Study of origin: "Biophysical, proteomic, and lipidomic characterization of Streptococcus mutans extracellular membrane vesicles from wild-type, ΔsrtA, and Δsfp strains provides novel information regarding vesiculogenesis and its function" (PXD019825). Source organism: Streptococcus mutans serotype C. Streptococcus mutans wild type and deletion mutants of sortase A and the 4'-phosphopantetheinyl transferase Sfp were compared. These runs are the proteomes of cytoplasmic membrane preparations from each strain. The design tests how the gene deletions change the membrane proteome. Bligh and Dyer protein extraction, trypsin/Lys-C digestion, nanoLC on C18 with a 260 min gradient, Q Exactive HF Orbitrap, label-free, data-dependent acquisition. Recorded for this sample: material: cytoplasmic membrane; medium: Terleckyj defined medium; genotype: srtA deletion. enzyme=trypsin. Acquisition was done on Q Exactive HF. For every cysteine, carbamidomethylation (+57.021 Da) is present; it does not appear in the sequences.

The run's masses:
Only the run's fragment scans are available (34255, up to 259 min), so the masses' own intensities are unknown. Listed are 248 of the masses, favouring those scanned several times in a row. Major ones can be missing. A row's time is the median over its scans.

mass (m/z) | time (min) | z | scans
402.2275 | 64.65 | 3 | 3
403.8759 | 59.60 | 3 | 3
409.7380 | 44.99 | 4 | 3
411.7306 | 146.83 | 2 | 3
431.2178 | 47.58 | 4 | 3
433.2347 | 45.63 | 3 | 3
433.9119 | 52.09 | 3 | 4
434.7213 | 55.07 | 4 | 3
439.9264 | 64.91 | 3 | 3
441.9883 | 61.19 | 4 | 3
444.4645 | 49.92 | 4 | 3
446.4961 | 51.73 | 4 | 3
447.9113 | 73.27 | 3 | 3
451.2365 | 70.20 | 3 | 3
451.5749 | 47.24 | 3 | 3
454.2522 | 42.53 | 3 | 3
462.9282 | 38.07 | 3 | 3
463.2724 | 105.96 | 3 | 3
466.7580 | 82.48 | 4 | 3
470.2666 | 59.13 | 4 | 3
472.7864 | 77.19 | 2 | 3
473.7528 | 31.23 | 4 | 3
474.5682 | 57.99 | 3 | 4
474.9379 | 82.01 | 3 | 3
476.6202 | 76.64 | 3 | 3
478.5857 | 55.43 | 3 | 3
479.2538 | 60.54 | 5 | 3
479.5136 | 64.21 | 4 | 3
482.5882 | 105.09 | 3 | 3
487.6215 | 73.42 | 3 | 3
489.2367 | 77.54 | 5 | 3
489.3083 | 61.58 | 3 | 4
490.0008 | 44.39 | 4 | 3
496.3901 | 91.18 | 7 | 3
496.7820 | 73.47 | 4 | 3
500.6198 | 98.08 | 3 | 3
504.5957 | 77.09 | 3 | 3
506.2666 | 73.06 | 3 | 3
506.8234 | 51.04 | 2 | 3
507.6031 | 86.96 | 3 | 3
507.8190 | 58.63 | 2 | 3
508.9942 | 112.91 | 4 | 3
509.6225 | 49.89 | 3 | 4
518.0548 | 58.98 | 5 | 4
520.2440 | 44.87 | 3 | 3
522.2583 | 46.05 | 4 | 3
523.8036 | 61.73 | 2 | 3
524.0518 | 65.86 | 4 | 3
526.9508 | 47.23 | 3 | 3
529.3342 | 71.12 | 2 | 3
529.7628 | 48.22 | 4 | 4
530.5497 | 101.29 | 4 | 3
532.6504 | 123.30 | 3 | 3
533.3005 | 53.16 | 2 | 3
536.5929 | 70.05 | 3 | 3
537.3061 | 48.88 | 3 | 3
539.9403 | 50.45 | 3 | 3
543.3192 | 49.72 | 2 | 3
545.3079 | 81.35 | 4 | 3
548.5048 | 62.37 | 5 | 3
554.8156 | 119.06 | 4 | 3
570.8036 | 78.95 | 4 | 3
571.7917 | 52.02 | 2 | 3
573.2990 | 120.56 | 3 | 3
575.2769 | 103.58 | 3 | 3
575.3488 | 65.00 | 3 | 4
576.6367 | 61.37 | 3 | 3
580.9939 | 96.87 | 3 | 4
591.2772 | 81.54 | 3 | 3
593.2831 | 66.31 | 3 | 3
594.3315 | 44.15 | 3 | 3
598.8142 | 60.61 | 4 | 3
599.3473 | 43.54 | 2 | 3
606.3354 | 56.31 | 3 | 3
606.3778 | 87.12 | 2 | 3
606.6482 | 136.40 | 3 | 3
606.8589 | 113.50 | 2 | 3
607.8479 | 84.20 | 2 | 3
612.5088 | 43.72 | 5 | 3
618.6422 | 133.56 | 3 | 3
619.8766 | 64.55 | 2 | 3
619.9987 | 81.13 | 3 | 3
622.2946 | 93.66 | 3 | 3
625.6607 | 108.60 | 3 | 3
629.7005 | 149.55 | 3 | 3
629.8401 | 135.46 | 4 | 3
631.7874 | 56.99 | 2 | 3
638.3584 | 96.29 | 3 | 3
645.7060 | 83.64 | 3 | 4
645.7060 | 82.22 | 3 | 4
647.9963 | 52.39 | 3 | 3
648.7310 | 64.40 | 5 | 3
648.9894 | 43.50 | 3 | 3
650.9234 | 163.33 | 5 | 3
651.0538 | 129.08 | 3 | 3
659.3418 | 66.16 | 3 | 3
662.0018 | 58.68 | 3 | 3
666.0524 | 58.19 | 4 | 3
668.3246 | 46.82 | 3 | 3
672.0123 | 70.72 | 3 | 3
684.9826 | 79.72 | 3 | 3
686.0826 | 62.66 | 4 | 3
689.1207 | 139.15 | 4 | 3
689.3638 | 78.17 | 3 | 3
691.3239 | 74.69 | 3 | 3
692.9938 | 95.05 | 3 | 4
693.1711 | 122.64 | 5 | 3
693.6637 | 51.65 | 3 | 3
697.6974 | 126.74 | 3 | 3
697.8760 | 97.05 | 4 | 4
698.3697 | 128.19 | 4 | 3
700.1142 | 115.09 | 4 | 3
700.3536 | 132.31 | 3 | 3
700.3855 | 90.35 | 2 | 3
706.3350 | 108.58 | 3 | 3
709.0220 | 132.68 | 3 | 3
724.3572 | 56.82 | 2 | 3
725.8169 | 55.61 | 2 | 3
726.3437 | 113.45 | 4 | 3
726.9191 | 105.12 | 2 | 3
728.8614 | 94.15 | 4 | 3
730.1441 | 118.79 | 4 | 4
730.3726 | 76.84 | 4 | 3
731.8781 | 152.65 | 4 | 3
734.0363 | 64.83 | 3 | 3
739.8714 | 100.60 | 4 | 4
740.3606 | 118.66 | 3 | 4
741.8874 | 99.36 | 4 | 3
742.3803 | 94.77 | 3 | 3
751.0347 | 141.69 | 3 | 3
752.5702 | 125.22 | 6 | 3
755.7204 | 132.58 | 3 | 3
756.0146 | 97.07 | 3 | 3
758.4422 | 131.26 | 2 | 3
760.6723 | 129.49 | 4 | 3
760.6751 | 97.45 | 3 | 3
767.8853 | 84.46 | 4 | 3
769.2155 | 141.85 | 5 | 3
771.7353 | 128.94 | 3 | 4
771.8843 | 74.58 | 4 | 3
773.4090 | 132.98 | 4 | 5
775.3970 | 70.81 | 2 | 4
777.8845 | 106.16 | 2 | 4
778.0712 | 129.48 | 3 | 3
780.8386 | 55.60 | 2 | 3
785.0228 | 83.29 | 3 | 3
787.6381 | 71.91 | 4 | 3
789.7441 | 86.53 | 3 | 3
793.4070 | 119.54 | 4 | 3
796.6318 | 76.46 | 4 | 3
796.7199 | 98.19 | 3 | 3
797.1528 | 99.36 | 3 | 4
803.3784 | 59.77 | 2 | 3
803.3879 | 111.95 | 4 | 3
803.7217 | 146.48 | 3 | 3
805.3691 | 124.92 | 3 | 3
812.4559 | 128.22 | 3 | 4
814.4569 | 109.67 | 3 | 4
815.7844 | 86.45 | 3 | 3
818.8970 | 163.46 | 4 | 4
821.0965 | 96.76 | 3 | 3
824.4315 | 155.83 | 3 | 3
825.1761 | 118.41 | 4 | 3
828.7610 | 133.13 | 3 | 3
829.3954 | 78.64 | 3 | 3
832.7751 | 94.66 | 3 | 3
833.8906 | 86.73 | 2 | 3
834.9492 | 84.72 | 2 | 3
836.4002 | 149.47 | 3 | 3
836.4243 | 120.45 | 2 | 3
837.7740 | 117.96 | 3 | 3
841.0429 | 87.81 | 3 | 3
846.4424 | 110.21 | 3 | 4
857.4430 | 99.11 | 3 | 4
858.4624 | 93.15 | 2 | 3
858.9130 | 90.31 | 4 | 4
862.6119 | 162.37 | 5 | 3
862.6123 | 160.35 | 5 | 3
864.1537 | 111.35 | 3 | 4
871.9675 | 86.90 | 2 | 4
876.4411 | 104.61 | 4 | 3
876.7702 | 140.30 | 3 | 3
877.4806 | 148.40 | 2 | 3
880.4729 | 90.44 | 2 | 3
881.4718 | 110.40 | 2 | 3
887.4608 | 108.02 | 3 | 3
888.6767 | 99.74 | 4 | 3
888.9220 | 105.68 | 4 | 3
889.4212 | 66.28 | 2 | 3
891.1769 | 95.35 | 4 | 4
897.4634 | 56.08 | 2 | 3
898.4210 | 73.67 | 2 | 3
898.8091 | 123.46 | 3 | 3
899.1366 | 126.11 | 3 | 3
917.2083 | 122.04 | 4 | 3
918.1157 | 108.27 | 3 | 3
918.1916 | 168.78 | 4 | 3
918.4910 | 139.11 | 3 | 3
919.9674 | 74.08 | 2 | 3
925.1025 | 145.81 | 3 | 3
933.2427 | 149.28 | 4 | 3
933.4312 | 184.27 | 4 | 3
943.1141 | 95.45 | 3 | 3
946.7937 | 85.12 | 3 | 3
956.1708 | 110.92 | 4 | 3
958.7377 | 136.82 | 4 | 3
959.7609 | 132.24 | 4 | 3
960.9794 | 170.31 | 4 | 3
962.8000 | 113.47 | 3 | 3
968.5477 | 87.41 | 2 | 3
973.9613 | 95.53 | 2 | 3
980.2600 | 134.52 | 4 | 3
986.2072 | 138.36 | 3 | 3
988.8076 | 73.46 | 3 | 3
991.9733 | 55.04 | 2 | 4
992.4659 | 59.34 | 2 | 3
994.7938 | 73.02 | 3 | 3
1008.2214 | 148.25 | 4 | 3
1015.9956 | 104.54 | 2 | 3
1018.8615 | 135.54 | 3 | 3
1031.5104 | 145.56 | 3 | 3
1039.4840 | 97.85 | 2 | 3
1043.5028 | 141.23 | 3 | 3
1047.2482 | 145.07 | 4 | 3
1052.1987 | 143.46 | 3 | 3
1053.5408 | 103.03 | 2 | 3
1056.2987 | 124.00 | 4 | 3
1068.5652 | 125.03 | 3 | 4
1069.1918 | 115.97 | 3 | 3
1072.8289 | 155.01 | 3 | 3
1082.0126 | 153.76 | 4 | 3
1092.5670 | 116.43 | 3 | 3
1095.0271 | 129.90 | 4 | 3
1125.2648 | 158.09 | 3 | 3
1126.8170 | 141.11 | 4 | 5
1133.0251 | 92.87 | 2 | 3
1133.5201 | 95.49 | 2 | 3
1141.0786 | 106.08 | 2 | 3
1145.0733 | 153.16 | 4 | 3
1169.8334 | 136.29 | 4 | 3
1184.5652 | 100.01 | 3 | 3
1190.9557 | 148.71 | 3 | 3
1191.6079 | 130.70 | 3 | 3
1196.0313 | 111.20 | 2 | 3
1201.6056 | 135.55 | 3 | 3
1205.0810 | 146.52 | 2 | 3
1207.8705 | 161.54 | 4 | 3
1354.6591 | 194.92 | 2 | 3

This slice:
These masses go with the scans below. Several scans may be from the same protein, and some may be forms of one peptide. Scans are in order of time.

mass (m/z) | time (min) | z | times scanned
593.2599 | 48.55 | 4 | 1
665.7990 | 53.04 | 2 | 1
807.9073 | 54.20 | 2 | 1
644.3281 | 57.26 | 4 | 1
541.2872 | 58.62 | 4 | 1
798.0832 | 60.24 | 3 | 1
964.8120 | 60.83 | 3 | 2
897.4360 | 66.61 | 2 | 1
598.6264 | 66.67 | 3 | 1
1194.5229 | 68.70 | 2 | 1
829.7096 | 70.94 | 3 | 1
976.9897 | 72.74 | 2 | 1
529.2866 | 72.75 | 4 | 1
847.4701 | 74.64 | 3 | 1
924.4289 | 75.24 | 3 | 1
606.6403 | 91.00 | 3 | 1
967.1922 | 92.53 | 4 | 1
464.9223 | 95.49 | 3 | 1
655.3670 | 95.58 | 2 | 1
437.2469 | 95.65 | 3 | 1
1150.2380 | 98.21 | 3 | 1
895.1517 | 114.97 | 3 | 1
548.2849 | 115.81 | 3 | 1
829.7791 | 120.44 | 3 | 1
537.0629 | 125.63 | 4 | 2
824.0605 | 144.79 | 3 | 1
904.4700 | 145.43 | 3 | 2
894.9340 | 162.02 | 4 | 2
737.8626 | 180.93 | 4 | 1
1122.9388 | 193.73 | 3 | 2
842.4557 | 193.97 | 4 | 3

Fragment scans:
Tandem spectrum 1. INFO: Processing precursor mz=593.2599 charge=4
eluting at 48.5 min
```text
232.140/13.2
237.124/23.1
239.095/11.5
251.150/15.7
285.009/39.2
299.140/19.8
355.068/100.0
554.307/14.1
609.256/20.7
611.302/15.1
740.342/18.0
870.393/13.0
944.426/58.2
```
Interpreted peaks: y(2) +GR at 232.140, y(5) +NHQ at 611.302, y(6) +E at 740.342, y(8) +GF at 944.426, b(2) +IH at 251.150, b(5) +NDE at 609.256, y(7)-17 at 870.393
Putative IDs:
1. IHNDEFNETYYGFENHQGR (prob. 0.90)
From: Lipid II isoglutaminyl synthase (glutamine-hydrolyzing) subunit GatD (gatD, A0AAX1K316)

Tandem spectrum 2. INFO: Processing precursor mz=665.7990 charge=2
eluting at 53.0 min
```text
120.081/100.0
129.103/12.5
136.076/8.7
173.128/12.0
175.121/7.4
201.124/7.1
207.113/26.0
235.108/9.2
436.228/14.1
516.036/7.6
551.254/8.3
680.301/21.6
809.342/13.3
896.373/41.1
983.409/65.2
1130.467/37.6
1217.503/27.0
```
Interpreted peaks: y(1) +R at 175.121, y(3) +FN at 436.228, y(4) +D at 551.254, y(5) +E at 680.301, y(6) +E at 809.342, y(7) +S at 896.373, y(8) +S at 983.409, y(9) +F at 1130.467, y(10) +S at 1217.503, b(2) +IS at 201.124, a(2) at 173.128, SF-28 internal at 207.113, SF internal at 235.108, imm. F at 120.081
Putative IDs:
1. ISFSSEEDFNR (prob. 0.99)
From: ParB/RepB/Spo0J family partition protein (IGS65_007605, A0AAX1K1B7)

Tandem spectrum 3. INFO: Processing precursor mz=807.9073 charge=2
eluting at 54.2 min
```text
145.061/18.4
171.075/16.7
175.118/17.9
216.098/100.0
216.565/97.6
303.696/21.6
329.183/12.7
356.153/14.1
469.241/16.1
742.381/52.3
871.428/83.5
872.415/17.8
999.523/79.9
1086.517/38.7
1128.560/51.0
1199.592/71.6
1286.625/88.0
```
Interpreted peaks: y(1) +R at 175.118, y(6) at 742.381, y(7) +E at 871.428, y(8) +K at 999.523, y(9) +E at 1128.560, y(10) +A at 1199.592, y(11) +S at 1286.625, b(2) +SG at 145.061, b(3) +A at 216.098, b(4) +L at 329.183, b(6)-18 at 469.241
Putative IDs:
1. SGALSAEKEFYSAVR (prob. 0.99)
From: Glutathione biosynthesis bifunctional protein GshAB (gshAB, Q8DW15)

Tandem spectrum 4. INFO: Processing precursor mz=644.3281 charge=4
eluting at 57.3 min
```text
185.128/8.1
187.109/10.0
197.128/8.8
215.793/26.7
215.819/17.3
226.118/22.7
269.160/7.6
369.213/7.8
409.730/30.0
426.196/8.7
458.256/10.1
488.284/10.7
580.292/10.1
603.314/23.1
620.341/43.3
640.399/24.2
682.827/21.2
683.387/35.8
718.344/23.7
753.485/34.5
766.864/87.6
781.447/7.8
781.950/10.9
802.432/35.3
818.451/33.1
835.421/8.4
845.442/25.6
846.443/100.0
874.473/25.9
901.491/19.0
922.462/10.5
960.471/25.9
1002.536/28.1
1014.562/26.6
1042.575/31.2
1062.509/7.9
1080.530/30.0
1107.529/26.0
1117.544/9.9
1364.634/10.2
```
Interpreted peaks: y(4) at 488.284, y(5) +D at 603.314, y(7) +NK at 845.442, y(8) +D at 960.471, y(9) +F at 1107.529, y(12) +GAE at 1364.634, y(12)^2 at 682.827, y(13)^2 +A at 718.344, y(14)^2 +P at 766.864, b(6) at 683.387, b(7) +Y at 846.443, b(9) +PV at 1042.575, b(17)^2 at 922.462, a(7) at 818.451, AL internal at 185.128, PV internal at 197.128, PAG internal at 226.118, PAGAE internal at 426.196
Putative IDs:
1. ILRENGYPVPAGAEFDNKDEALR (prob. 0.99)
From: Glutathione biosynthesis bifunctional protein GshAB (gshAB, Q8DW15)
Another precursor seems to contribute: TVKPTILVGTSTNPGAFTK (3+, m/z 644.70): y(6) at 620.341, b(6) at 640.399, b(7) at 753.485, y(11) at 1080.530

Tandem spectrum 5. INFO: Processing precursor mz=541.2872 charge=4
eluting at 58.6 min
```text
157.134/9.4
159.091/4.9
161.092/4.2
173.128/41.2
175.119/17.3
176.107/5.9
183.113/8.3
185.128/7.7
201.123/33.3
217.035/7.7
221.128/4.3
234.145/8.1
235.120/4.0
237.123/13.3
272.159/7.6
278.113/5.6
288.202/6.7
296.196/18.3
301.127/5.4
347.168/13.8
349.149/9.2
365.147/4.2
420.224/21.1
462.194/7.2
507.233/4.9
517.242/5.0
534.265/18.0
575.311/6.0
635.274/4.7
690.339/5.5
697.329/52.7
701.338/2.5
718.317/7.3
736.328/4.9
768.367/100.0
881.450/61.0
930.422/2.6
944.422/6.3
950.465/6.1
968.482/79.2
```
Interpreted peaks: no assignments
Putative IDs: unknown

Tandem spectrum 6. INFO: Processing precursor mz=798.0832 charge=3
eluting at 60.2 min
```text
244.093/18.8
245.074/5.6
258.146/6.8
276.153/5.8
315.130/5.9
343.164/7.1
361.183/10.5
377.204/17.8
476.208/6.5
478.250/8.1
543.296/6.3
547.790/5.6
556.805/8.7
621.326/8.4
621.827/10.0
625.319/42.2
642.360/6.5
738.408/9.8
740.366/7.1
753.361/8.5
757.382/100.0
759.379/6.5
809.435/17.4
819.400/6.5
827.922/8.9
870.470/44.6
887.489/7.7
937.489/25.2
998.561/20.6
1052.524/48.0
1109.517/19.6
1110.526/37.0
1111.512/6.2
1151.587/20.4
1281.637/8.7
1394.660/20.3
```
Interpreted peaks: y(2) +EK at 276.153, y(3) +T at 377.204, y(10) at 1151.587, y(2)-18 at 258.146, b(6)-17 at 625.319, b(7)-17 at 738.408, b(10)-17^2 at 547.790
Putative IDs:
1. LKDIGDIVEQEAKNIYGQTEK as its M+1 isotope (prob. 0.25)
2. LKDIGDIVEQ[+0.9840]EAKNIYGQTEK (prob. 0.05)
3. LKDIGDIVEQEAKN[+0.9840]IYGQTEK (prob. 0.05)
From: histidine kinase (IGS65_002630, A0AAX1K4U5), if the peptide is right

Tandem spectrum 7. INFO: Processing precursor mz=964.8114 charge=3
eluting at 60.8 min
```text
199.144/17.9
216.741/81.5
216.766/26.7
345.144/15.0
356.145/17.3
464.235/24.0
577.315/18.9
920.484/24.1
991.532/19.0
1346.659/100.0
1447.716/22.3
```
Interpreted peaks: y(4) at 464.235, y(5) +I at 577.315, y(8) +TEI at 920.484, y(9) +A at 991.532, y(12) +PEE at 1346.659, y(13) +T at 1447.716, b(2) +VV at 199.144, PEE internal at 356.145
Putative IDs:
1. VVTKESQTVETDQTPEEATEIIETSK (prob. 0.90)
From: Secreted protein (SMU_1787c, Q8DSJ6)

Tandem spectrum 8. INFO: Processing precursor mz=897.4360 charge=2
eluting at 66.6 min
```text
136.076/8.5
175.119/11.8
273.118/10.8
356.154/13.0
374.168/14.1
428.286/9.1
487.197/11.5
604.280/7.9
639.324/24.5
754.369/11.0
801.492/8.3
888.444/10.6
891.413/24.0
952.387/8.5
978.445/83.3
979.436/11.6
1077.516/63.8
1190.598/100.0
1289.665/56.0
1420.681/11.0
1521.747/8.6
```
Interpreted peaks: y(1) +R at 175.119, y(5) at 639.324, y(6) +D at 754.369, y(7) +H at 891.413, y(8) +S at 978.445, y(9) +V at 1077.516, y(10) +L at 1190.598, y(11) +V at 1289.665, y(12) +M at 1420.681, y(13) +T at 1521.747, b(3) +SGQ at 273.118, b(4) +T at 374.168, b(6) +MV at 604.280, b(4)-18 at 356.154, b(5)-18 at 487.197, p-18^2 at 888.444
Putative IDs:
1. SGQTMVLVSHDMSFVR (prob. 0.99)
From: Amino acid ABC transporter ATP-binding protein (IGS65_005605, A0AAX1K045)

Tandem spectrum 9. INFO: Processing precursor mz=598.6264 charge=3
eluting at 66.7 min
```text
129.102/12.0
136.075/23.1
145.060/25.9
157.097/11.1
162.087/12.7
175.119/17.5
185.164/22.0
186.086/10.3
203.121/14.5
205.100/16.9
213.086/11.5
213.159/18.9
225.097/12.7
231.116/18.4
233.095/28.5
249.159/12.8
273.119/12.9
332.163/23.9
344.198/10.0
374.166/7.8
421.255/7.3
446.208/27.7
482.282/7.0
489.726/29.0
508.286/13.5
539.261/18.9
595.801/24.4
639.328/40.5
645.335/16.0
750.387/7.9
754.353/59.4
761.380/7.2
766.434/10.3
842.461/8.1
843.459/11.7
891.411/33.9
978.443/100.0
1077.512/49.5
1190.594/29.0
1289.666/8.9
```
The same neutral mass as scan 8, in a different charge state and at about the same time. Recurring here: scan 8's y(1), y(5), y(6), y(7), y(8), y(9), y(10) and y(11).
Interpreted peaks: y(1) +R at 175.119, y(3) +FV at 421.255, y(4) +S at 508.286, y(5) +M at 639.328, y(6) +D at 754.353, y(7) +H at 891.411, y(7)^2 at 446.208, y(8) +S at 978.443, y(8)^2 at 489.726, y(9) +V at 1077.512, y(9)^2 at 539.261, y(10) +L at 1190.594, y(10)^2 at 595.801, y(11) +V at 1289.666, y(11)^2 at 645.335, y(13)^2 +TM at 761.380, b(2) +SG at 145.060, b(3) +Q at 273.119, b(4) +T at 374.166, VL-28 internal at 185.164, GQ internal at 186.086, MV-28 internal at 203.121, TM-28 internal at 205.100, VL internal at 213.159, SH internal at 225.097, MV internal at 231.116, TM internal at 233.095, TMV internal at 332.163, MVL internal at 344.198
Putative IDs:
1. SGQTMVLVSHDMSFVR (prob. 0.99)
From: Amino acid ABC transporter ATP-binding protein (IGS65_005605, A0AAX1K045)

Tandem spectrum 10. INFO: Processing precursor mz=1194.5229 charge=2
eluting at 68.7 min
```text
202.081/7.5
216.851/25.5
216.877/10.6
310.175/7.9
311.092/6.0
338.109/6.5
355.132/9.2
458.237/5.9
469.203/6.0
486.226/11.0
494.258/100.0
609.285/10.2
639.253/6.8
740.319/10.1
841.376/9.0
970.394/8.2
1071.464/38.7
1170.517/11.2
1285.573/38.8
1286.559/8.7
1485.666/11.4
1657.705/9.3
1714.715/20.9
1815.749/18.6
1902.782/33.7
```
Interpreted peaks: y(2) +YK at 310.175, y(4) +PS at 494.258, y(5) +D at 609.285, y(6) +M at 740.319, y(7) +T at 841.376, y(8) +E at 970.394, y(9) +T at 1071.464, y(10) +V at 1170.517, y(11) +D at 1285.573, y(13) +SI at 1485.666, y(15) +GD at 1657.705, y(16) +G at 1714.715, y(17) +T at 1815.749, y(18) +S at 1902.782, b(5) at 486.226, b(4)-18 at 355.132, b(5)-17 at 469.203, NS internal at 202.081
Putative IDs:
1. GNSNISTGGDSIDVTETMDPSYK (prob. 0.90)
From: Glutathione biosynthesis bifunctional protein GshAB (gshAB, Q8DW15)

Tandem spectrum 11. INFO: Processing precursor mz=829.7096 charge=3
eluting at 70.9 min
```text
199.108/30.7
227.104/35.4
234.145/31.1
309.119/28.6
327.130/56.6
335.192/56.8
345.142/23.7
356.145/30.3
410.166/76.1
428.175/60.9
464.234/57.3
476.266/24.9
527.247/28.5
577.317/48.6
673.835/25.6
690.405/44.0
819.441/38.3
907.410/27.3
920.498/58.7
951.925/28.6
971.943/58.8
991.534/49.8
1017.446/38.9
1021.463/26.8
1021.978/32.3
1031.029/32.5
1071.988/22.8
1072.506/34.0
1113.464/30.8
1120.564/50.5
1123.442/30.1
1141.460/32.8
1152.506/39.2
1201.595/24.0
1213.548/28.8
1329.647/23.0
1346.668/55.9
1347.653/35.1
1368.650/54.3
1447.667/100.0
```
Relative to scan 7, the neutral mass is about 405.31 Da lighter. Shared peaks include scan 7's y(4), y(5), y(8), y(9) and y(12).
Interpreted peaks: y(2) +SK at 234.145, y(3) +T at 335.192, y(4) +E at 464.234, y(5) +I at 577.317, y(6) +I at 690.405, y(7) +E at 819.441, y(8) +T at 920.498, y(9) +A at 991.534, y(10) +E at 1120.564, y(12) +PE at 1346.668, y(12)^2 at 673.835, y(16)^2 at 907.410, y(17)^2 +E at 971.943, y(18)^2 +V at 1021.463, y(19)^2 +T at 1071.988, b(3) +ESQ at 345.142, b(10) at 1141.460, y(12)-17 at 1329.647, b(3)-18 at 327.130, b(4)-18 at 428.175, b(5)-18 at 527.247, b(10)-18 at 1123.442, a(10) at 1113.464, TP internal at 199.108, PE internal at 227.104, PEE internal at 356.145
Putative IDs:
1. ESQTVETDQTPEEATEIIETSK + a sodium ion in place of a proton (+21.982 Da) (site open) (prob. 0.90)
From: Secreted protein (SMU_1787c, Q8DSJ6)

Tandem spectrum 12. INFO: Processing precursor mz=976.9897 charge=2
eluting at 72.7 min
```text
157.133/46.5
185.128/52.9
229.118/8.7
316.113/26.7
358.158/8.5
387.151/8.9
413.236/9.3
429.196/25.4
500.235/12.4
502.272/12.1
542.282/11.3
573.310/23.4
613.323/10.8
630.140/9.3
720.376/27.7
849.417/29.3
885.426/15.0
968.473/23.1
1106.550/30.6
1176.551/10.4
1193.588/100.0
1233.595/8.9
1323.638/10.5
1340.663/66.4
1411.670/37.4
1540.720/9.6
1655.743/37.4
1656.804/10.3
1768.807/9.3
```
Interpreted peaks: y(5) at 502.272, y(6) +A at 573.310, y(7) +F at 720.376, y(8) +E at 849.417, y(10) +KE at 1106.550, y(11) +S at 1193.588, y(12) +F at 1340.663, y(13) +A at 1411.670, y(14) +E at 1540.720, y(15) +D at 1655.743, b(2) +AI at 185.128, b(4) +ID at 413.236, b(5) +E at 542.282, b(6) +A at 613.323, b(11) at 1233.595, y(11)-17 at 1176.551, y(12)-17 at 1323.638, a(2) at 157.133, p-17^2 at 968.473, ID internal at 229.118, DEA internal at 316.113, IDE internal at 358.158, IDEA internal at 429.196
Putative IDs:
1. AIIDEAFSKEEFAAAARN (prob. 0.99)
From: L-lactate dehydrogenase (ldh, P26283)

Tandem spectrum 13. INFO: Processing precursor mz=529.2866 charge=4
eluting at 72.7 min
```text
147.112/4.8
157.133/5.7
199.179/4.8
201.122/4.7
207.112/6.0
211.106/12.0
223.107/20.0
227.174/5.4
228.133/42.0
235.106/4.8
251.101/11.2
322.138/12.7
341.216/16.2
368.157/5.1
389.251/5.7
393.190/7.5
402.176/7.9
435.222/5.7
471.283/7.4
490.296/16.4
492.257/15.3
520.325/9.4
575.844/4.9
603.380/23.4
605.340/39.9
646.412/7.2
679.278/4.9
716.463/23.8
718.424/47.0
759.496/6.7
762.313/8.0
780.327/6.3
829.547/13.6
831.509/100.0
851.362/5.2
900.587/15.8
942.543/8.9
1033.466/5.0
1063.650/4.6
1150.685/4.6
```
Interpreted peaks: b(2) +NL at 228.133, b(3) +L at 341.216, b(2)-17 at 211.106
Putative IDs:
1. NLLNAGFKEGFDHINLRR (prob. 0.60)
From: Putative hemolysin (hlyX, O68574), if the peptide is right
Another precursor seems to contribute: VQLILVMSR (2+, m/z 529.82): y(3) at 393.190, y(4) at 492.257, y(5) at 605.340, y(6) at 718.424, y(7) at 831.509

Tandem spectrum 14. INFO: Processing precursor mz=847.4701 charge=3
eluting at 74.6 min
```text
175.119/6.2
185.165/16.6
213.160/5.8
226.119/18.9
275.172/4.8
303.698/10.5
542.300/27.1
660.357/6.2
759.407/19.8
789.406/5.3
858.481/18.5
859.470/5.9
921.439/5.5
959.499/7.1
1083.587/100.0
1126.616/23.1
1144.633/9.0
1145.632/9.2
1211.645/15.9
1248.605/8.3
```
Interpreted peaks: no assignments
Putative IDs: no confident match

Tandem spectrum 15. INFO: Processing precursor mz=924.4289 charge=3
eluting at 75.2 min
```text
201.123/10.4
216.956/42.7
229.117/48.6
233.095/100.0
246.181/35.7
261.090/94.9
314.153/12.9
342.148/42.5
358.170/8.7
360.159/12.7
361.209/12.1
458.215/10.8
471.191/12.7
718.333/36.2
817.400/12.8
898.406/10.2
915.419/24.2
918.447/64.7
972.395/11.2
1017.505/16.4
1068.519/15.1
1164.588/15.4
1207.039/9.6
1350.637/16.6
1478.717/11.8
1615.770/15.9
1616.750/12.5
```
Interpreted peaks: y(2) +VK at 246.181, y(3) +D at 361.209, y(6) +NNE at 718.333, y(7) +V at 817.400, y(8) +T at 918.447, y(9) +V at 1017.505, y(10) +F at 1164.588, y(12) +GE at 1350.637, y(13) +Q at 1478.717, y(14) +H at 1615.770, y(19)^2 at 1068.519, b(2) +EM at 261.090, b(3) +V at 360.159, b(3)-18 at 342.148, b(4)-18 at 471.191, a(2) at 233.095, VT internal at 201.123, VE internal at 229.117, SAQA internal at 358.170
Putative IDs:
1. EMVEFSAQAYHQGEFVTVNNEDVK (prob. 0.99)
From: Alkyl hydroperoxide reductase C (ahpC, O66265)

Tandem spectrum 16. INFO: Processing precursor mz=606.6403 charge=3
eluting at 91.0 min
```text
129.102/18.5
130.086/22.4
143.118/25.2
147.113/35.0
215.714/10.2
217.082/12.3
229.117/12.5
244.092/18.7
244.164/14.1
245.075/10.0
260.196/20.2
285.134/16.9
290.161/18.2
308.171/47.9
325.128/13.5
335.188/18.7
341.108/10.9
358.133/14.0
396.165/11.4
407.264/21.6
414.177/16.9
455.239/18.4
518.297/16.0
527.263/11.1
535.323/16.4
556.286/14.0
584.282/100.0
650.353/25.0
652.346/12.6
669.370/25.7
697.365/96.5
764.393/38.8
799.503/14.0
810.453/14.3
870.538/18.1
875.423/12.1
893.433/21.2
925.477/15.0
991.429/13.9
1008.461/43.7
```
Interpreted peaks: y(1) +K at 147.113, y(2) +L at 260.196, y(3) +F at 407.264, y(4) +Q at 535.323, y(5) +D at 650.353, y(6) +N at 764.393, y(7) +E at 893.433, y(8) +D at 1008.461, b(3) +GIH at 308.171, b(4) +F at 455.239, b(5) +E at 584.282, b(6) +I at 697.365, b(7) +L at 810.453, b(8) +D at 925.477, y(1)-18 at 129.102, y(1)-17 at 130.086, y(4)-17 at 518.297, y(7)-18 at 875.423, y(8)-17 at 991.429, b(3)-18 at 290.161, a(2) at 143.118, a(5) at 556.286, a(6) at 669.370, DE-28 internal at 217.082, LD internal at 229.117, EN internal at 244.092, DE internal at 245.075, HF internal at 285.134, NDQ internal at 358.133, HFE-18 internal at 396.165, HFE internal at 414.177, IHFE internal at 527.263
Putative IDs:
1. GIHFEILDENDQFLK (prob. 0.99)
From: Glutathione biosynthesis bifunctional protein GshAB (gshAB, Q8DW15)

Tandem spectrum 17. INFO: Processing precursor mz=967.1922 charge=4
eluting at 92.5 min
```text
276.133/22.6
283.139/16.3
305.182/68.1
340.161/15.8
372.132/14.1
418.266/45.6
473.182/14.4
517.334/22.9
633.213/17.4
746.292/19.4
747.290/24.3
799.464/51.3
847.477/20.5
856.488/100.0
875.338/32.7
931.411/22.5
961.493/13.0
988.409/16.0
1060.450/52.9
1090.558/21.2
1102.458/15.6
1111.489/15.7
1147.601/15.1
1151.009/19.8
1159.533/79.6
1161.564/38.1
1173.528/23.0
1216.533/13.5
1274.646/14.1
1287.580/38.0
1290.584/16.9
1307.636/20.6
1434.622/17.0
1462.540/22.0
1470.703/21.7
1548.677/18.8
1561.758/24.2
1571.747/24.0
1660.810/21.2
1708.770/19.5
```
Interpreted peaks: y(3) +TGK at 305.182, y(4) +I at 418.266, y(5) +V at 517.334, y(8) +PGQ at 799.464, y(9) +G at 856.488, y(11) +YQ at 1147.601, y(12) +C at 1307.636, y(13) +Y at 1470.703, y(14) +T at 1571.747, y(20)^2 at 1159.533, y(21)^2 +N at 1216.533, b(8) at 931.411, b(9) +E at 1060.450, b(10) +L at 1173.528, b(11) +N at 1287.580, b(13) +FN at 1548.677, y(20)-17^2 at 1151.009, QGP internal at 283.139, QGPG internal at 340.161, PNC internal at 372.132, PNCT internal at 473.182, PNCTC internal at 633.213, PNCTCI internal at 746.292, PSMYMH internal at 747.290
Putative IDs:
1. GKPNCTCIELNFNPSMYMHTYCYQGPGQVITGK (prob. 0.90)
From: Glutathione biosynthesis bifunctional protein GshAB (gshAB, Q8DW15)

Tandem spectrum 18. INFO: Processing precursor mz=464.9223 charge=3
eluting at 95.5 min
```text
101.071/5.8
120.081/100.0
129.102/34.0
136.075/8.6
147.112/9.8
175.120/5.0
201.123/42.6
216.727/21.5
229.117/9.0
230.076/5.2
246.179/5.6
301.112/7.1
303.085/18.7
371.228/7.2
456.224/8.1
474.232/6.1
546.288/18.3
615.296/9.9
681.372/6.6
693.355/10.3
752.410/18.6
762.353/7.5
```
Interpreted peaks: y(1) +K at 147.112, y(2) +V at 246.179, y(5) +DNA at 546.288, y(6) +F at 693.355, b(4) at 474.232, y(1)-18 at 129.102, b(4)-18 at 456.224, a(1) at 101.071, DN internal at 230.076, DNA internal at 301.112, imm. F at 120.081
Putative IDs:
1. QLMTILFDNAVK (prob. 0.90)
From: histidine kinase (IGS65_002630, A0AAX1K4U5)

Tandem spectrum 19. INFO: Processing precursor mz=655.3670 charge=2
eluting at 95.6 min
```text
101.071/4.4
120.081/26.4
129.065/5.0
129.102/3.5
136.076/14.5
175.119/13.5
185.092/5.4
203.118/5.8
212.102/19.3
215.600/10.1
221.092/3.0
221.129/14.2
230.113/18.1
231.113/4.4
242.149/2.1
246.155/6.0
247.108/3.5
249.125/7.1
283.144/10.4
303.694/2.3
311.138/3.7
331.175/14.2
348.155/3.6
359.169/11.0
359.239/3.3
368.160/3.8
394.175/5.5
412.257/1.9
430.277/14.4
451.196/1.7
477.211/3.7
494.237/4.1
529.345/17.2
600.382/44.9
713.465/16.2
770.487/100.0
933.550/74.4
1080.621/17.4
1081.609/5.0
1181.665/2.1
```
Interpreted peaks: y(1) +R at 175.119, y(2) +A at 246.155, y(3) +L at 359.239, y(4) +A at 430.277, y(5) +V at 529.345, y(6) +A at 600.382, y(7) +I at 713.465, y(8) +G at 770.487, y(9) +Y at 933.550, y(10) +F at 1080.621, y(11) +T at 1181.665, b(2) +GA at 129.065, b(3) +T at 230.113, b(3)-18 at 212.102, b(4)-18 at 359.169, a(2) at 101.071, YG internal at 221.092, TF-28 internal at 221.129, TF-18 internal at 231.113, GIA internal at 242.149, TF internal at 249.125, FY-28 internal at 283.144, FY internal at 311.138, FYG internal at 368.160, imm. F at 120.081, imm. Y at 136.076
Putative IDs:
1. GATFYGIAVALAR (prob. 0.99)
From: L-lactate dehydrogenase (ldh, P26283)

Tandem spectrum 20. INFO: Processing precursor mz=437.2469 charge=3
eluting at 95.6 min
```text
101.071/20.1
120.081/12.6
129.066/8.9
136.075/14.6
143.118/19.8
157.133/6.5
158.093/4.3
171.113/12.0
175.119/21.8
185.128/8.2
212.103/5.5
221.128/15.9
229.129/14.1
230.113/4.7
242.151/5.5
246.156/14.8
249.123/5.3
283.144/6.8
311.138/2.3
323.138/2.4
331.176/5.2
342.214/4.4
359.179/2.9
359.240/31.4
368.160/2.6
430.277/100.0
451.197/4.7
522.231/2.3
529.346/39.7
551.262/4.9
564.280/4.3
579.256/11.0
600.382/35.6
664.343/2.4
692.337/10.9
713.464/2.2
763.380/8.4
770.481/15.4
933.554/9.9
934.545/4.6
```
The same neutral mass as scan 19, in a different charge state and at about the same time. The peaks in common include that scan's y(2), y(3), y(4), y(5), y(6), y(7), y(8) and y(9).
Interpreted peaks: y(1) +R at 175.119, y(2) +A at 246.156, y(3) +L at 359.240, y(4) +A at 430.277, y(5) +V at 529.346, y(6) +A at 600.382, y(7) +I at 713.464, y(8) +G at 770.481, y(9) +Y at 933.554, b(2) +GA at 129.066, b(3) +T at 230.113, y(1)-17 at 158.093, y(2)-17 at 229.129, y(3)-17 at 342.214, b(3)-18 at 212.103, b(5)-18 at 522.231, b(6)-18 at 579.256, b(7)-18 at 692.337, b(8)-18 at 763.380, a(2) at 101.071, GI-28 internal at 143.118, IA-28 internal at 157.133, GI internal at 171.113, IA internal at 185.128, TF-28 internal at 221.128, GIA internal at 242.151, TF internal at 249.123, FY-28 internal at 283.144, FY internal at 311.138, FYG internal at 368.160, imm. F at 120.081, imm. Y at 136.075
Putative IDs:
1. GATFYGIAVALAR (prob. 0.99)
From: L-lactate dehydrogenase (ldh, P26283)

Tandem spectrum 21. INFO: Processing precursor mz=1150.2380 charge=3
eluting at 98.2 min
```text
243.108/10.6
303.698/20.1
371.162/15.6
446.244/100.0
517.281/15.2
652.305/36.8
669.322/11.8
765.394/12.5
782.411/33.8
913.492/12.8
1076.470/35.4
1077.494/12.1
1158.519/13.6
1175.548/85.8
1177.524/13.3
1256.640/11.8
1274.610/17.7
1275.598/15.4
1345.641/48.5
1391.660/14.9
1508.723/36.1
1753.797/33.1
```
Interpreted peaks: y(9) at 1076.470, y(10) +V at 1175.548, y(11) +V at 1274.610, y(12) +A at 1345.641, y(13) +Y at 1508.723, y(16) +GGM at 1753.797, b(2) +QN at 243.108, b(3) +Q at 371.162, b(6) +LNA at 669.322, b(7) +I at 782.411, y(10)-17 at 1158.519, b(6)-17 at 652.305, b(7)-17 at 765.394
Putative IDs:
1. QNQLNAIAKGDEVVTIGGMYAVVDEVDNDNKK as its M+1 isotope (prob. 0.90)
From: Secreted protein (SMU_1787c, Q8DSJ6)

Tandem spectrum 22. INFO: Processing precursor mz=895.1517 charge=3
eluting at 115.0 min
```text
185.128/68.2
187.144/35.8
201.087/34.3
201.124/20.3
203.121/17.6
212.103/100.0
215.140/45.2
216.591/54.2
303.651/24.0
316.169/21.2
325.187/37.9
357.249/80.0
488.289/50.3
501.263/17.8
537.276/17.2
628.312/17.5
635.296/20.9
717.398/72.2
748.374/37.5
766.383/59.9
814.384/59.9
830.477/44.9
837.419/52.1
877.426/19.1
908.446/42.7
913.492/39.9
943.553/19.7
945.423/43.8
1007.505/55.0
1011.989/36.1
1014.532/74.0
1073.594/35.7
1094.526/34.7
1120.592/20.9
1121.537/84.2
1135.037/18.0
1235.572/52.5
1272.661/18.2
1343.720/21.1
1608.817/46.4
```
Interpreted peaks: no assignments
Putative IDs: unassigned

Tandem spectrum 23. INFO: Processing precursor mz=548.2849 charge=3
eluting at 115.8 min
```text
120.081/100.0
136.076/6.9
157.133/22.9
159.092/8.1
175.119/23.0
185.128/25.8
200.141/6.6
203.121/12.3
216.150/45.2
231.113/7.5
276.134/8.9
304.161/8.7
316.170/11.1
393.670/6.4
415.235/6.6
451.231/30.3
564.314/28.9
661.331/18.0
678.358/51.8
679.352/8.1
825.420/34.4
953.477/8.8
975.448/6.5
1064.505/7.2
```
Interpreted peaks: y(1) +R at 175.119, y(2) +E at 304.161, y(3) +F at 451.231, y(4) +L at 564.314, y(5) +N at 678.358, y(6) +F at 825.420, y(7) +Q at 953.477, b(2) +LA at 185.128, b(3) +M at 316.170, b(4) +V at 415.235, y(5)-17 at 661.331, y(8)-17 at 1064.505, a(2) at 157.133, FQ internal at 276.134, imm. F at 120.081
Putative IDs:
1. LAMVFQQFNLFER (prob. 0.99)
From: Amino acid ABC transporter ATP-binding protein (IGS65_005605, A0AAX1K045)

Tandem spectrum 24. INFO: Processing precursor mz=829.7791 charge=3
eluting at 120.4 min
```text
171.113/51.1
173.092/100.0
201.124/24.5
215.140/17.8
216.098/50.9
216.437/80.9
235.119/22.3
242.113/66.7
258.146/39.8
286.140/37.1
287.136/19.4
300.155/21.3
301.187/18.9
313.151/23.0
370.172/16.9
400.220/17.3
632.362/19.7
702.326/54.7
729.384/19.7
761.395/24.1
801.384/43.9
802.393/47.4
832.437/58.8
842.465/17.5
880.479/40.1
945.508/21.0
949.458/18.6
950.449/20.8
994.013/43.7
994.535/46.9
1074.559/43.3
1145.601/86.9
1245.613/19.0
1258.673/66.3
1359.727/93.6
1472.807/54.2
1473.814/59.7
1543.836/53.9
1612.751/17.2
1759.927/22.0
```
Interpreted peaks: y(5) at 632.362, y(6) +E at 761.395, y(7) +A at 832.437, y(8) +I at 945.508, y(9) +E at 1074.559, y(10) +A at 1145.601, y(11) +L at 1258.673, y(12) +T at 1359.727, y(13) +L at 1472.807, y(14) +A at 1543.836, y(18)^2 at 994.013, b(2) +TA at 173.092, b(8) at 729.384, y(2)-18 at 258.146, b(3)-18 at 242.113, b(4)-18 at 313.151, b(5)-18 at 370.172, GL internal at 171.113, LS internal at 201.124, SQ internal at 216.098, y(13) M+1 at 1473.814
Putative IDs:
1. TASAGLDLSQALTLAEIAEKVEEK (prob. 0.99)
From: tRNA pseudouridine synthase B (truB, Q8DU15)

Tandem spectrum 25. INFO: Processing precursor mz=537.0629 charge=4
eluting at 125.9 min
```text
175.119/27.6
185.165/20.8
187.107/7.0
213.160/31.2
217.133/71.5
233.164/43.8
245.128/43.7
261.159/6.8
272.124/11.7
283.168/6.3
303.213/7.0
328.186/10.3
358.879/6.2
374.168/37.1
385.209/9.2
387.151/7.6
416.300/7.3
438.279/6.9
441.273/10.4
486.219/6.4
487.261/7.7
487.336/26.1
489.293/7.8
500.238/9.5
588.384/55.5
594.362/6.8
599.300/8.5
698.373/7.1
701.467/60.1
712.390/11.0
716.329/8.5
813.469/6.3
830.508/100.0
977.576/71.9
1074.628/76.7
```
Interpreted peaks: y(1) +R at 175.119, y(2) +K at 303.213, y(3) +I at 416.300, y(4) +A at 487.336, y(5) +T at 588.384, y(6) +L at 701.467, y(7) +E at 830.508, y(8) +F at 977.576, y(8)^2 at 489.293, y(9) +P at 1074.628, y(9)^3 at 358.879, y(10)^2 +L at 594.362, b(2) +IV at 213.160, b(4) +LD at 441.273, b(7) +VDG at 712.390, a(2) at 185.165, PF-28 internal at 217.133, FL-28 internal at 233.164, PF internal at 245.128, FL internal at 261.159, VDG internal at 272.124, VLD internal at 328.186, PFE internal at 374.168, DVDG internal at 387.151
Putative IDs:
1. IVLDVDGVFLPFELTAIKR (prob. 0.99)
From: Secreted protein (SMU_1787c, Q8DSJ6)

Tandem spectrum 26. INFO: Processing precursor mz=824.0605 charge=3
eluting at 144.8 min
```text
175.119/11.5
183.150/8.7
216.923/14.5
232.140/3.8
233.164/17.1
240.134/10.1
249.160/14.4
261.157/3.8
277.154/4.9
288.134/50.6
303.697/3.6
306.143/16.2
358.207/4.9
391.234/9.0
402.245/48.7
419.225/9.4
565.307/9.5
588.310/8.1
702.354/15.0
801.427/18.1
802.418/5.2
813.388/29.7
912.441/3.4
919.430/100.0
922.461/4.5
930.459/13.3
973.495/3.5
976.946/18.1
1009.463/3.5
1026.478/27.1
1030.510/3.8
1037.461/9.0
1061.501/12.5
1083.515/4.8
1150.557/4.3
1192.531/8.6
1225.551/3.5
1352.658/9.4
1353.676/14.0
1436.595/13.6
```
Interpreted peaks: y(1) +R at 175.119, y(2) +G at 232.140, y(4) +GI at 402.245, y(6) +AD at 588.310, y(7) +N at 702.354, y(8) +V at 801.427, y(9) +E at 930.459, y(10) +M at 1061.501, y(11) +M at 1192.531, y(17)^2 at 919.430, y(18)^2 +D at 976.946, y(19)^2 +V at 1026.478, b(3) +GTF at 306.143, b(4) +I at 419.225, b(11) at 1150.557, y(9)-18 at 912.441, b(3)-18 at 288.134, a(4) at 391.234, FI-28 internal at 233.164, FI internal at 261.157
Putative IDs:
1. GTFIVDPDGIIQMMEVNADGIGR with a sodium ion in place of a proton (+21.982 Da); the site is not settled (prob. 0.90)
From: Alkyl hydroperoxide reductase C (ahpC, O66265)

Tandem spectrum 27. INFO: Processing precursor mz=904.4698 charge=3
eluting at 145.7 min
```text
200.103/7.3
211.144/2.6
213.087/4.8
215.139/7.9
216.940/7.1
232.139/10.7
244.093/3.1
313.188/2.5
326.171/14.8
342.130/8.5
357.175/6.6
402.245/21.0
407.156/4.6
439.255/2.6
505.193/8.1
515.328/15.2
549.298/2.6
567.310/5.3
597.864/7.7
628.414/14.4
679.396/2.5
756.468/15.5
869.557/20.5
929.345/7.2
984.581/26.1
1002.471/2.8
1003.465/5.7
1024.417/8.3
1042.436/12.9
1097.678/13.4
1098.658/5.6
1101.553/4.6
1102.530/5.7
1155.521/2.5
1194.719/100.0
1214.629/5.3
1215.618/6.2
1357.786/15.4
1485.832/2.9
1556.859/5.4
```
Interpreted peaks: y(2) +GR at 232.139, y(4) +GI at 402.245, y(5) +L at 515.328, y(6) +I at 628.414, y(7) +Q at 756.468, y(8) +L at 869.557, y(9) +D at 984.581, y(10) +I at 1097.678, y(11) +P at 1194.719, y(11)^2 at 597.864, y(12) +Y at 1357.786, y(12)^2 at 679.396, y(13) +Q at 1485.832, y(14) +A at 1556.859, b(7) at 929.345, b(8) +I at 1042.436, b(9) +L at 1155.521, b(2)-18 at 213.087, b(3)-18 at 342.130, b(4)-18 at 505.193, b(8)-18 at 1024.417, AQ internal at 200.103, PI internal at 211.144, DQ internal at 244.093, LAQ internal at 313.188, PID internal at 326.171, DQI internal at 357.175, YDQ internal at 407.156, PIDL internal at 439.255, PIDLQ internal at 567.310
Putative IDs:
1. ETEYYDQILAQYPIDLQILGIGR (prob. 0.99)
From: Glucosamine-6-phosphate deaminase (nagB, Q8DV70)

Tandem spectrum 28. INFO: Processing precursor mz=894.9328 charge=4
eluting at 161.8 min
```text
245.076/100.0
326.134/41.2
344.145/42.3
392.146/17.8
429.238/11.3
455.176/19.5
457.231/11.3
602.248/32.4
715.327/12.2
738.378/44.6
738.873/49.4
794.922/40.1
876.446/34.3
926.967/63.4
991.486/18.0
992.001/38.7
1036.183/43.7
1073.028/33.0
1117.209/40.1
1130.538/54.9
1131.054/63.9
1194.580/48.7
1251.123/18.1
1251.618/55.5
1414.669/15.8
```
Interpreted peaks: y(12)^2 at 738.378, y(13)^2 +I at 794.922, y(14)^2 +Y at 876.446, y(15)^2 +T at 926.967, y(16)^2 +E at 991.486, y(17)^2 +Y at 1073.028, y(18)^2 +D at 1130.538, y(19)^2 +K at 1194.580, y(20)^2 +I at 1251.123, b(3) +EVD at 344.145, b(3)-18 at 326.134, b(4)-18 at 455.176, b(5)-18 at 602.248, b(6)-18 at 715.327, b(12)-18 at 1414.669, DE internal at 245.076, DEF internal at 392.146, LDDI internal at 457.231, y(12)^2 M+1 at 738.873
Putative IDs:
1. EVDEFLDDIIKDYETYISTIEELRQENTR (prob. 0.90)
From: Cell cycle protein GpsB (gpsB, Q8DVL1)

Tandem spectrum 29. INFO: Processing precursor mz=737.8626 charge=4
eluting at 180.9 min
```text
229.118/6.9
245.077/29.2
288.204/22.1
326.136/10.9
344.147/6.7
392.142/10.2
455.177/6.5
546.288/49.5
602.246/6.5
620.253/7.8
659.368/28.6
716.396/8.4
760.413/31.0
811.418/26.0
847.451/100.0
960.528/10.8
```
Interpreted peaks: y(2) +LR at 288.204, y(4) +EE at 546.288, y(5) +I at 659.368, y(6) +T at 760.413, y(7) +S at 847.451, y(8) +I at 960.528, b(2) +EV at 229.118, b(3) +D at 344.147, b(5) +EF at 620.253, b(3)-18 at 326.136, b(4)-18 at 455.177, b(5)-18 at 602.246, DE internal at 245.077, DEF internal at 392.142
Putative IDs:
1. EVDEFLDDIIKDYETYISTIEELR (prob. 0.90)
From: Cell cycle protein GpsB (gpsB, Q8DVL1)

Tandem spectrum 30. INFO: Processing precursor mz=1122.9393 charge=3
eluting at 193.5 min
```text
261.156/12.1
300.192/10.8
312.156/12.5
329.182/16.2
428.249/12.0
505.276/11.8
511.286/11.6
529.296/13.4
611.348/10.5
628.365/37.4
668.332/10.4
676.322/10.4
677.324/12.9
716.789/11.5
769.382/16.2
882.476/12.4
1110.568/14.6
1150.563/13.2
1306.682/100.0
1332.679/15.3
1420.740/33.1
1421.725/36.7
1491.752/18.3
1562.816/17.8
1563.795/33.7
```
Interpreted peaks: y(4) at 505.276, y(5) +Y at 668.332, y(6) +T at 769.382, y(7) +L at 882.476, y(9) +DI at 1110.568, y(11) +PV at 1306.682, y(12) +N at 1420.740, y(14) +AA at 1562.816, b(3) +SIV at 300.192, b(5) +TQ at 529.296, b(6) +V at 628.365, b(13) at 1332.679, b(5)-18 at 511.286, b(6)-17 at 611.348, PVD internal at 312.156, VTQ internal at 329.182, VTQV internal at 428.249
Putative IDs:
1. SIVTQVIESGFNGIFLVAANPVDILTYATWK (prob. 0.90)
From: L-lactate dehydrogenase (ldh, P26283)

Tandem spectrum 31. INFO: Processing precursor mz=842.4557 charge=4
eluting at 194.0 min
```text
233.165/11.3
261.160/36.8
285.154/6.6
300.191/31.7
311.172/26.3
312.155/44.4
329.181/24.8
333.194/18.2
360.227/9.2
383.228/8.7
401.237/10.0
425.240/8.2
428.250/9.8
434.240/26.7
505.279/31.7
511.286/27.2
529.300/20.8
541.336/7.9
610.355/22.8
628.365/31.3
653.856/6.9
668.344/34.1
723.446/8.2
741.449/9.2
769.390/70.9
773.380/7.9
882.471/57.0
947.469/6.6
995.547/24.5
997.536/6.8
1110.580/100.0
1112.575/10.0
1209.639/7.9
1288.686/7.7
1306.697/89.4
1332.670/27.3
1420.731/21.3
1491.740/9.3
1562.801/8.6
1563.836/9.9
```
The same neutral mass as scan 30, at another charge and at about the same time. Shared peaks include scan 30's y(4), y(5), y(6), y(7), y(9), y(11), y(12) and y(14).
Interpreted peaks: y(2) +WK at 333.194, y(3) +T at 434.240, y(4) +A at 505.279, y(5) +Y at 668.344, y(6) +T at 769.390, y(7) +L at 882.471, y(8) +I at 995.547, y(9) +D at 1110.580, y(10) +V at 1209.639, y(11) +P at 1306.697, y(11)^2 at 653.856, y(12) +N at 1420.731, y(14) +AA at 1562.801, b(3) +SIV at 300.191, b(4) +T at 401.237, b(5) +Q at 529.300, b(6) +V at 628.365, b(7) +I at 741.449, b(13) at 1332.670, y(11)-18 at 1288.686, b(4)-18 at 383.228, b(5)-18 at 511.286, b(6)-18 at 610.355, b(7)-18 at 723.446, b(10)-17 at 997.536, IF-28 internal at 233.165, IF internal at 261.160, NGI internal at 285.154, NPV internal at 311.172, PVD internal at 312.155, VTQ internal at 329.181, FLV internal at 360.227, PVDI internal at 425.240, VTQV internal at 428.250
Putative IDs:
1. SIVTQVIESGFNGIFLVAANPVDILTYATWK (prob. 0.99)
From: L-lactate dehydrogenase (ldh, P26283)

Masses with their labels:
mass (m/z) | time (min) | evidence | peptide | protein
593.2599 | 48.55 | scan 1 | IHNDEFNETYYGFENHQGR | gatD
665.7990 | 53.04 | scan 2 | ISFSSEEDFNR | ParB/RepB/Spo0J family partition protein (A0AAX1K1B7)
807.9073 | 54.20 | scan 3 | SGALSAEKEFYSAVR | gshAB
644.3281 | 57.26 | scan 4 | ILRENGYPVPAGAEFDNKDEALR | gshAB
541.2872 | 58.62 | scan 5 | unlabelled | -
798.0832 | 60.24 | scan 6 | LKDIGDIVEQEAKNIYGQTEK as its M+1 isotope (only a guess) | histidine kinase (A0AAX1K4U5), if the peptide is right
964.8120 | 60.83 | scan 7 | VVTKESQTVETDQTPEEATEIIETSK | Secreted protein (Q8DSJ6)
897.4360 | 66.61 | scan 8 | SGQTMVLVSHDMSFVR | Amino acid ABC transporter ATP-binding protein (A0AAX1K045)
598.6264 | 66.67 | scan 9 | SGQTMVLVSHDMSFVR | Amino acid ABC transporter ATP-binding protein (A0AAX1K045)
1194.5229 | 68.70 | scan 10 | GNSNISTGGDSIDVTETMDPSYK | gshAB
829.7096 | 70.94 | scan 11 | ESQTVETDQTPEEATEIIETSK plus a sodium ion in place of a proton (+21.982 Da), site not determined | Secreted protein (Q8DSJ6)
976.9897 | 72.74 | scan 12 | AIIDEAFSKEEFAAAARN | ldh
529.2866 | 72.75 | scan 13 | NLLNAGFKEGFDHINLRR (uncertain) | hlyX, if the peptide is right
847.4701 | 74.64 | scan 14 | unlabelled | -
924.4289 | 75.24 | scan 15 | EMVEFSAQAYHQGEFVTVNNEDVK | ahpC
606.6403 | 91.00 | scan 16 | GIHFEILDENDQFLK | gshAB
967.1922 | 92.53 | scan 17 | GKPNCTCIELNFNPSMYMHTYCYQGPGQVITGK | gshAB
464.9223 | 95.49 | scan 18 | QLMTILFDNAVK | histidine kinase (A0AAX1K4U5)
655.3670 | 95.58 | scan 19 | GATFYGIAVALAR | ldh
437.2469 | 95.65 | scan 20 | GATFYGIAVALAR | ldh
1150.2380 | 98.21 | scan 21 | QNQLNAIAKGDEVVTIGGMYAVVDEVDNDNKK as its M+1 isotope | Secreted protein (Q8DSJ6)
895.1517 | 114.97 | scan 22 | unlabelled | -
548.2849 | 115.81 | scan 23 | LAMVFQQFNLFER | Amino acid ABC transporter ATP-binding protein (A0AAX1K045)
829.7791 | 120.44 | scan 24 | TASAGLDLSQALTLAEIAEKVEEK | truB
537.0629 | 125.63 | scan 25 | IVLDVDGVFLPFELTAIKR | Secreted protein (Q8DSJ6)
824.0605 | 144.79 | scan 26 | GTFIVDPDGIIQMMEVNADGIGR with a sodium ion in place of a proton (+21.982 Da); the site is not settled | ahpC
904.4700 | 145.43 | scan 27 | ETEYYDQILAQYPIDLQILGIGR | nagB
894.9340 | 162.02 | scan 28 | EVDEFLDDIIKDYETYISTIEELRQENTR | gpsB
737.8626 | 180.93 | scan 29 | EVDEFLDDIIKDYETYISTIEELR | gpsB
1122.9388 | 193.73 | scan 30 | SIVTQVIESGFNGIFLVAANPVDILTYATWK | ldh
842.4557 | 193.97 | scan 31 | SIVTQVIESGFNGIFLVAANPVDILTYATWK | ldh

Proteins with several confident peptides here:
- Scans 3, 4, 10, 16 and 17: 5 peptides of Glutathione biosynthesis bifunctional protein GshAB (gshAB, Q8DW15). These scans cover residues 247-261, 441-455, 491-513, 656-678 and 709-741 of its 754 residues.
- Scans 7, 11, 21 and 25: 4 peptides of Secreted protein (SMU_1787c, Q8DSJ6). These scans cover residues 31-107 of its 127 residues.
- Scans 8, 9 and 23: 2 peptides of Amino acid ABC transporter ATP-binding protein (IGS65_005605, A0AAX1K045). These scans cover residues 82-94 and 188-203 of its 247 residues.
- Scans 12, 19, 20, 30 and 31: 3 peptides of L-lactate dehydrogenase (ldh, P26283). These scans cover residues 107-137, 233-245 and 311-328 of its 328 residues.
- Scans 15 and 26: 2 peptides of Alkyl hydroperoxide reductase C (ahpC, O66265). These scans cover residues 7-30 and 120-142 of its 186 residues.
- Scans 28 and 29: 2 peptides of Cell cycle protein GpsB (gpsB, Q8DVL1). These scans cover residues 27-55 of its 112 residues.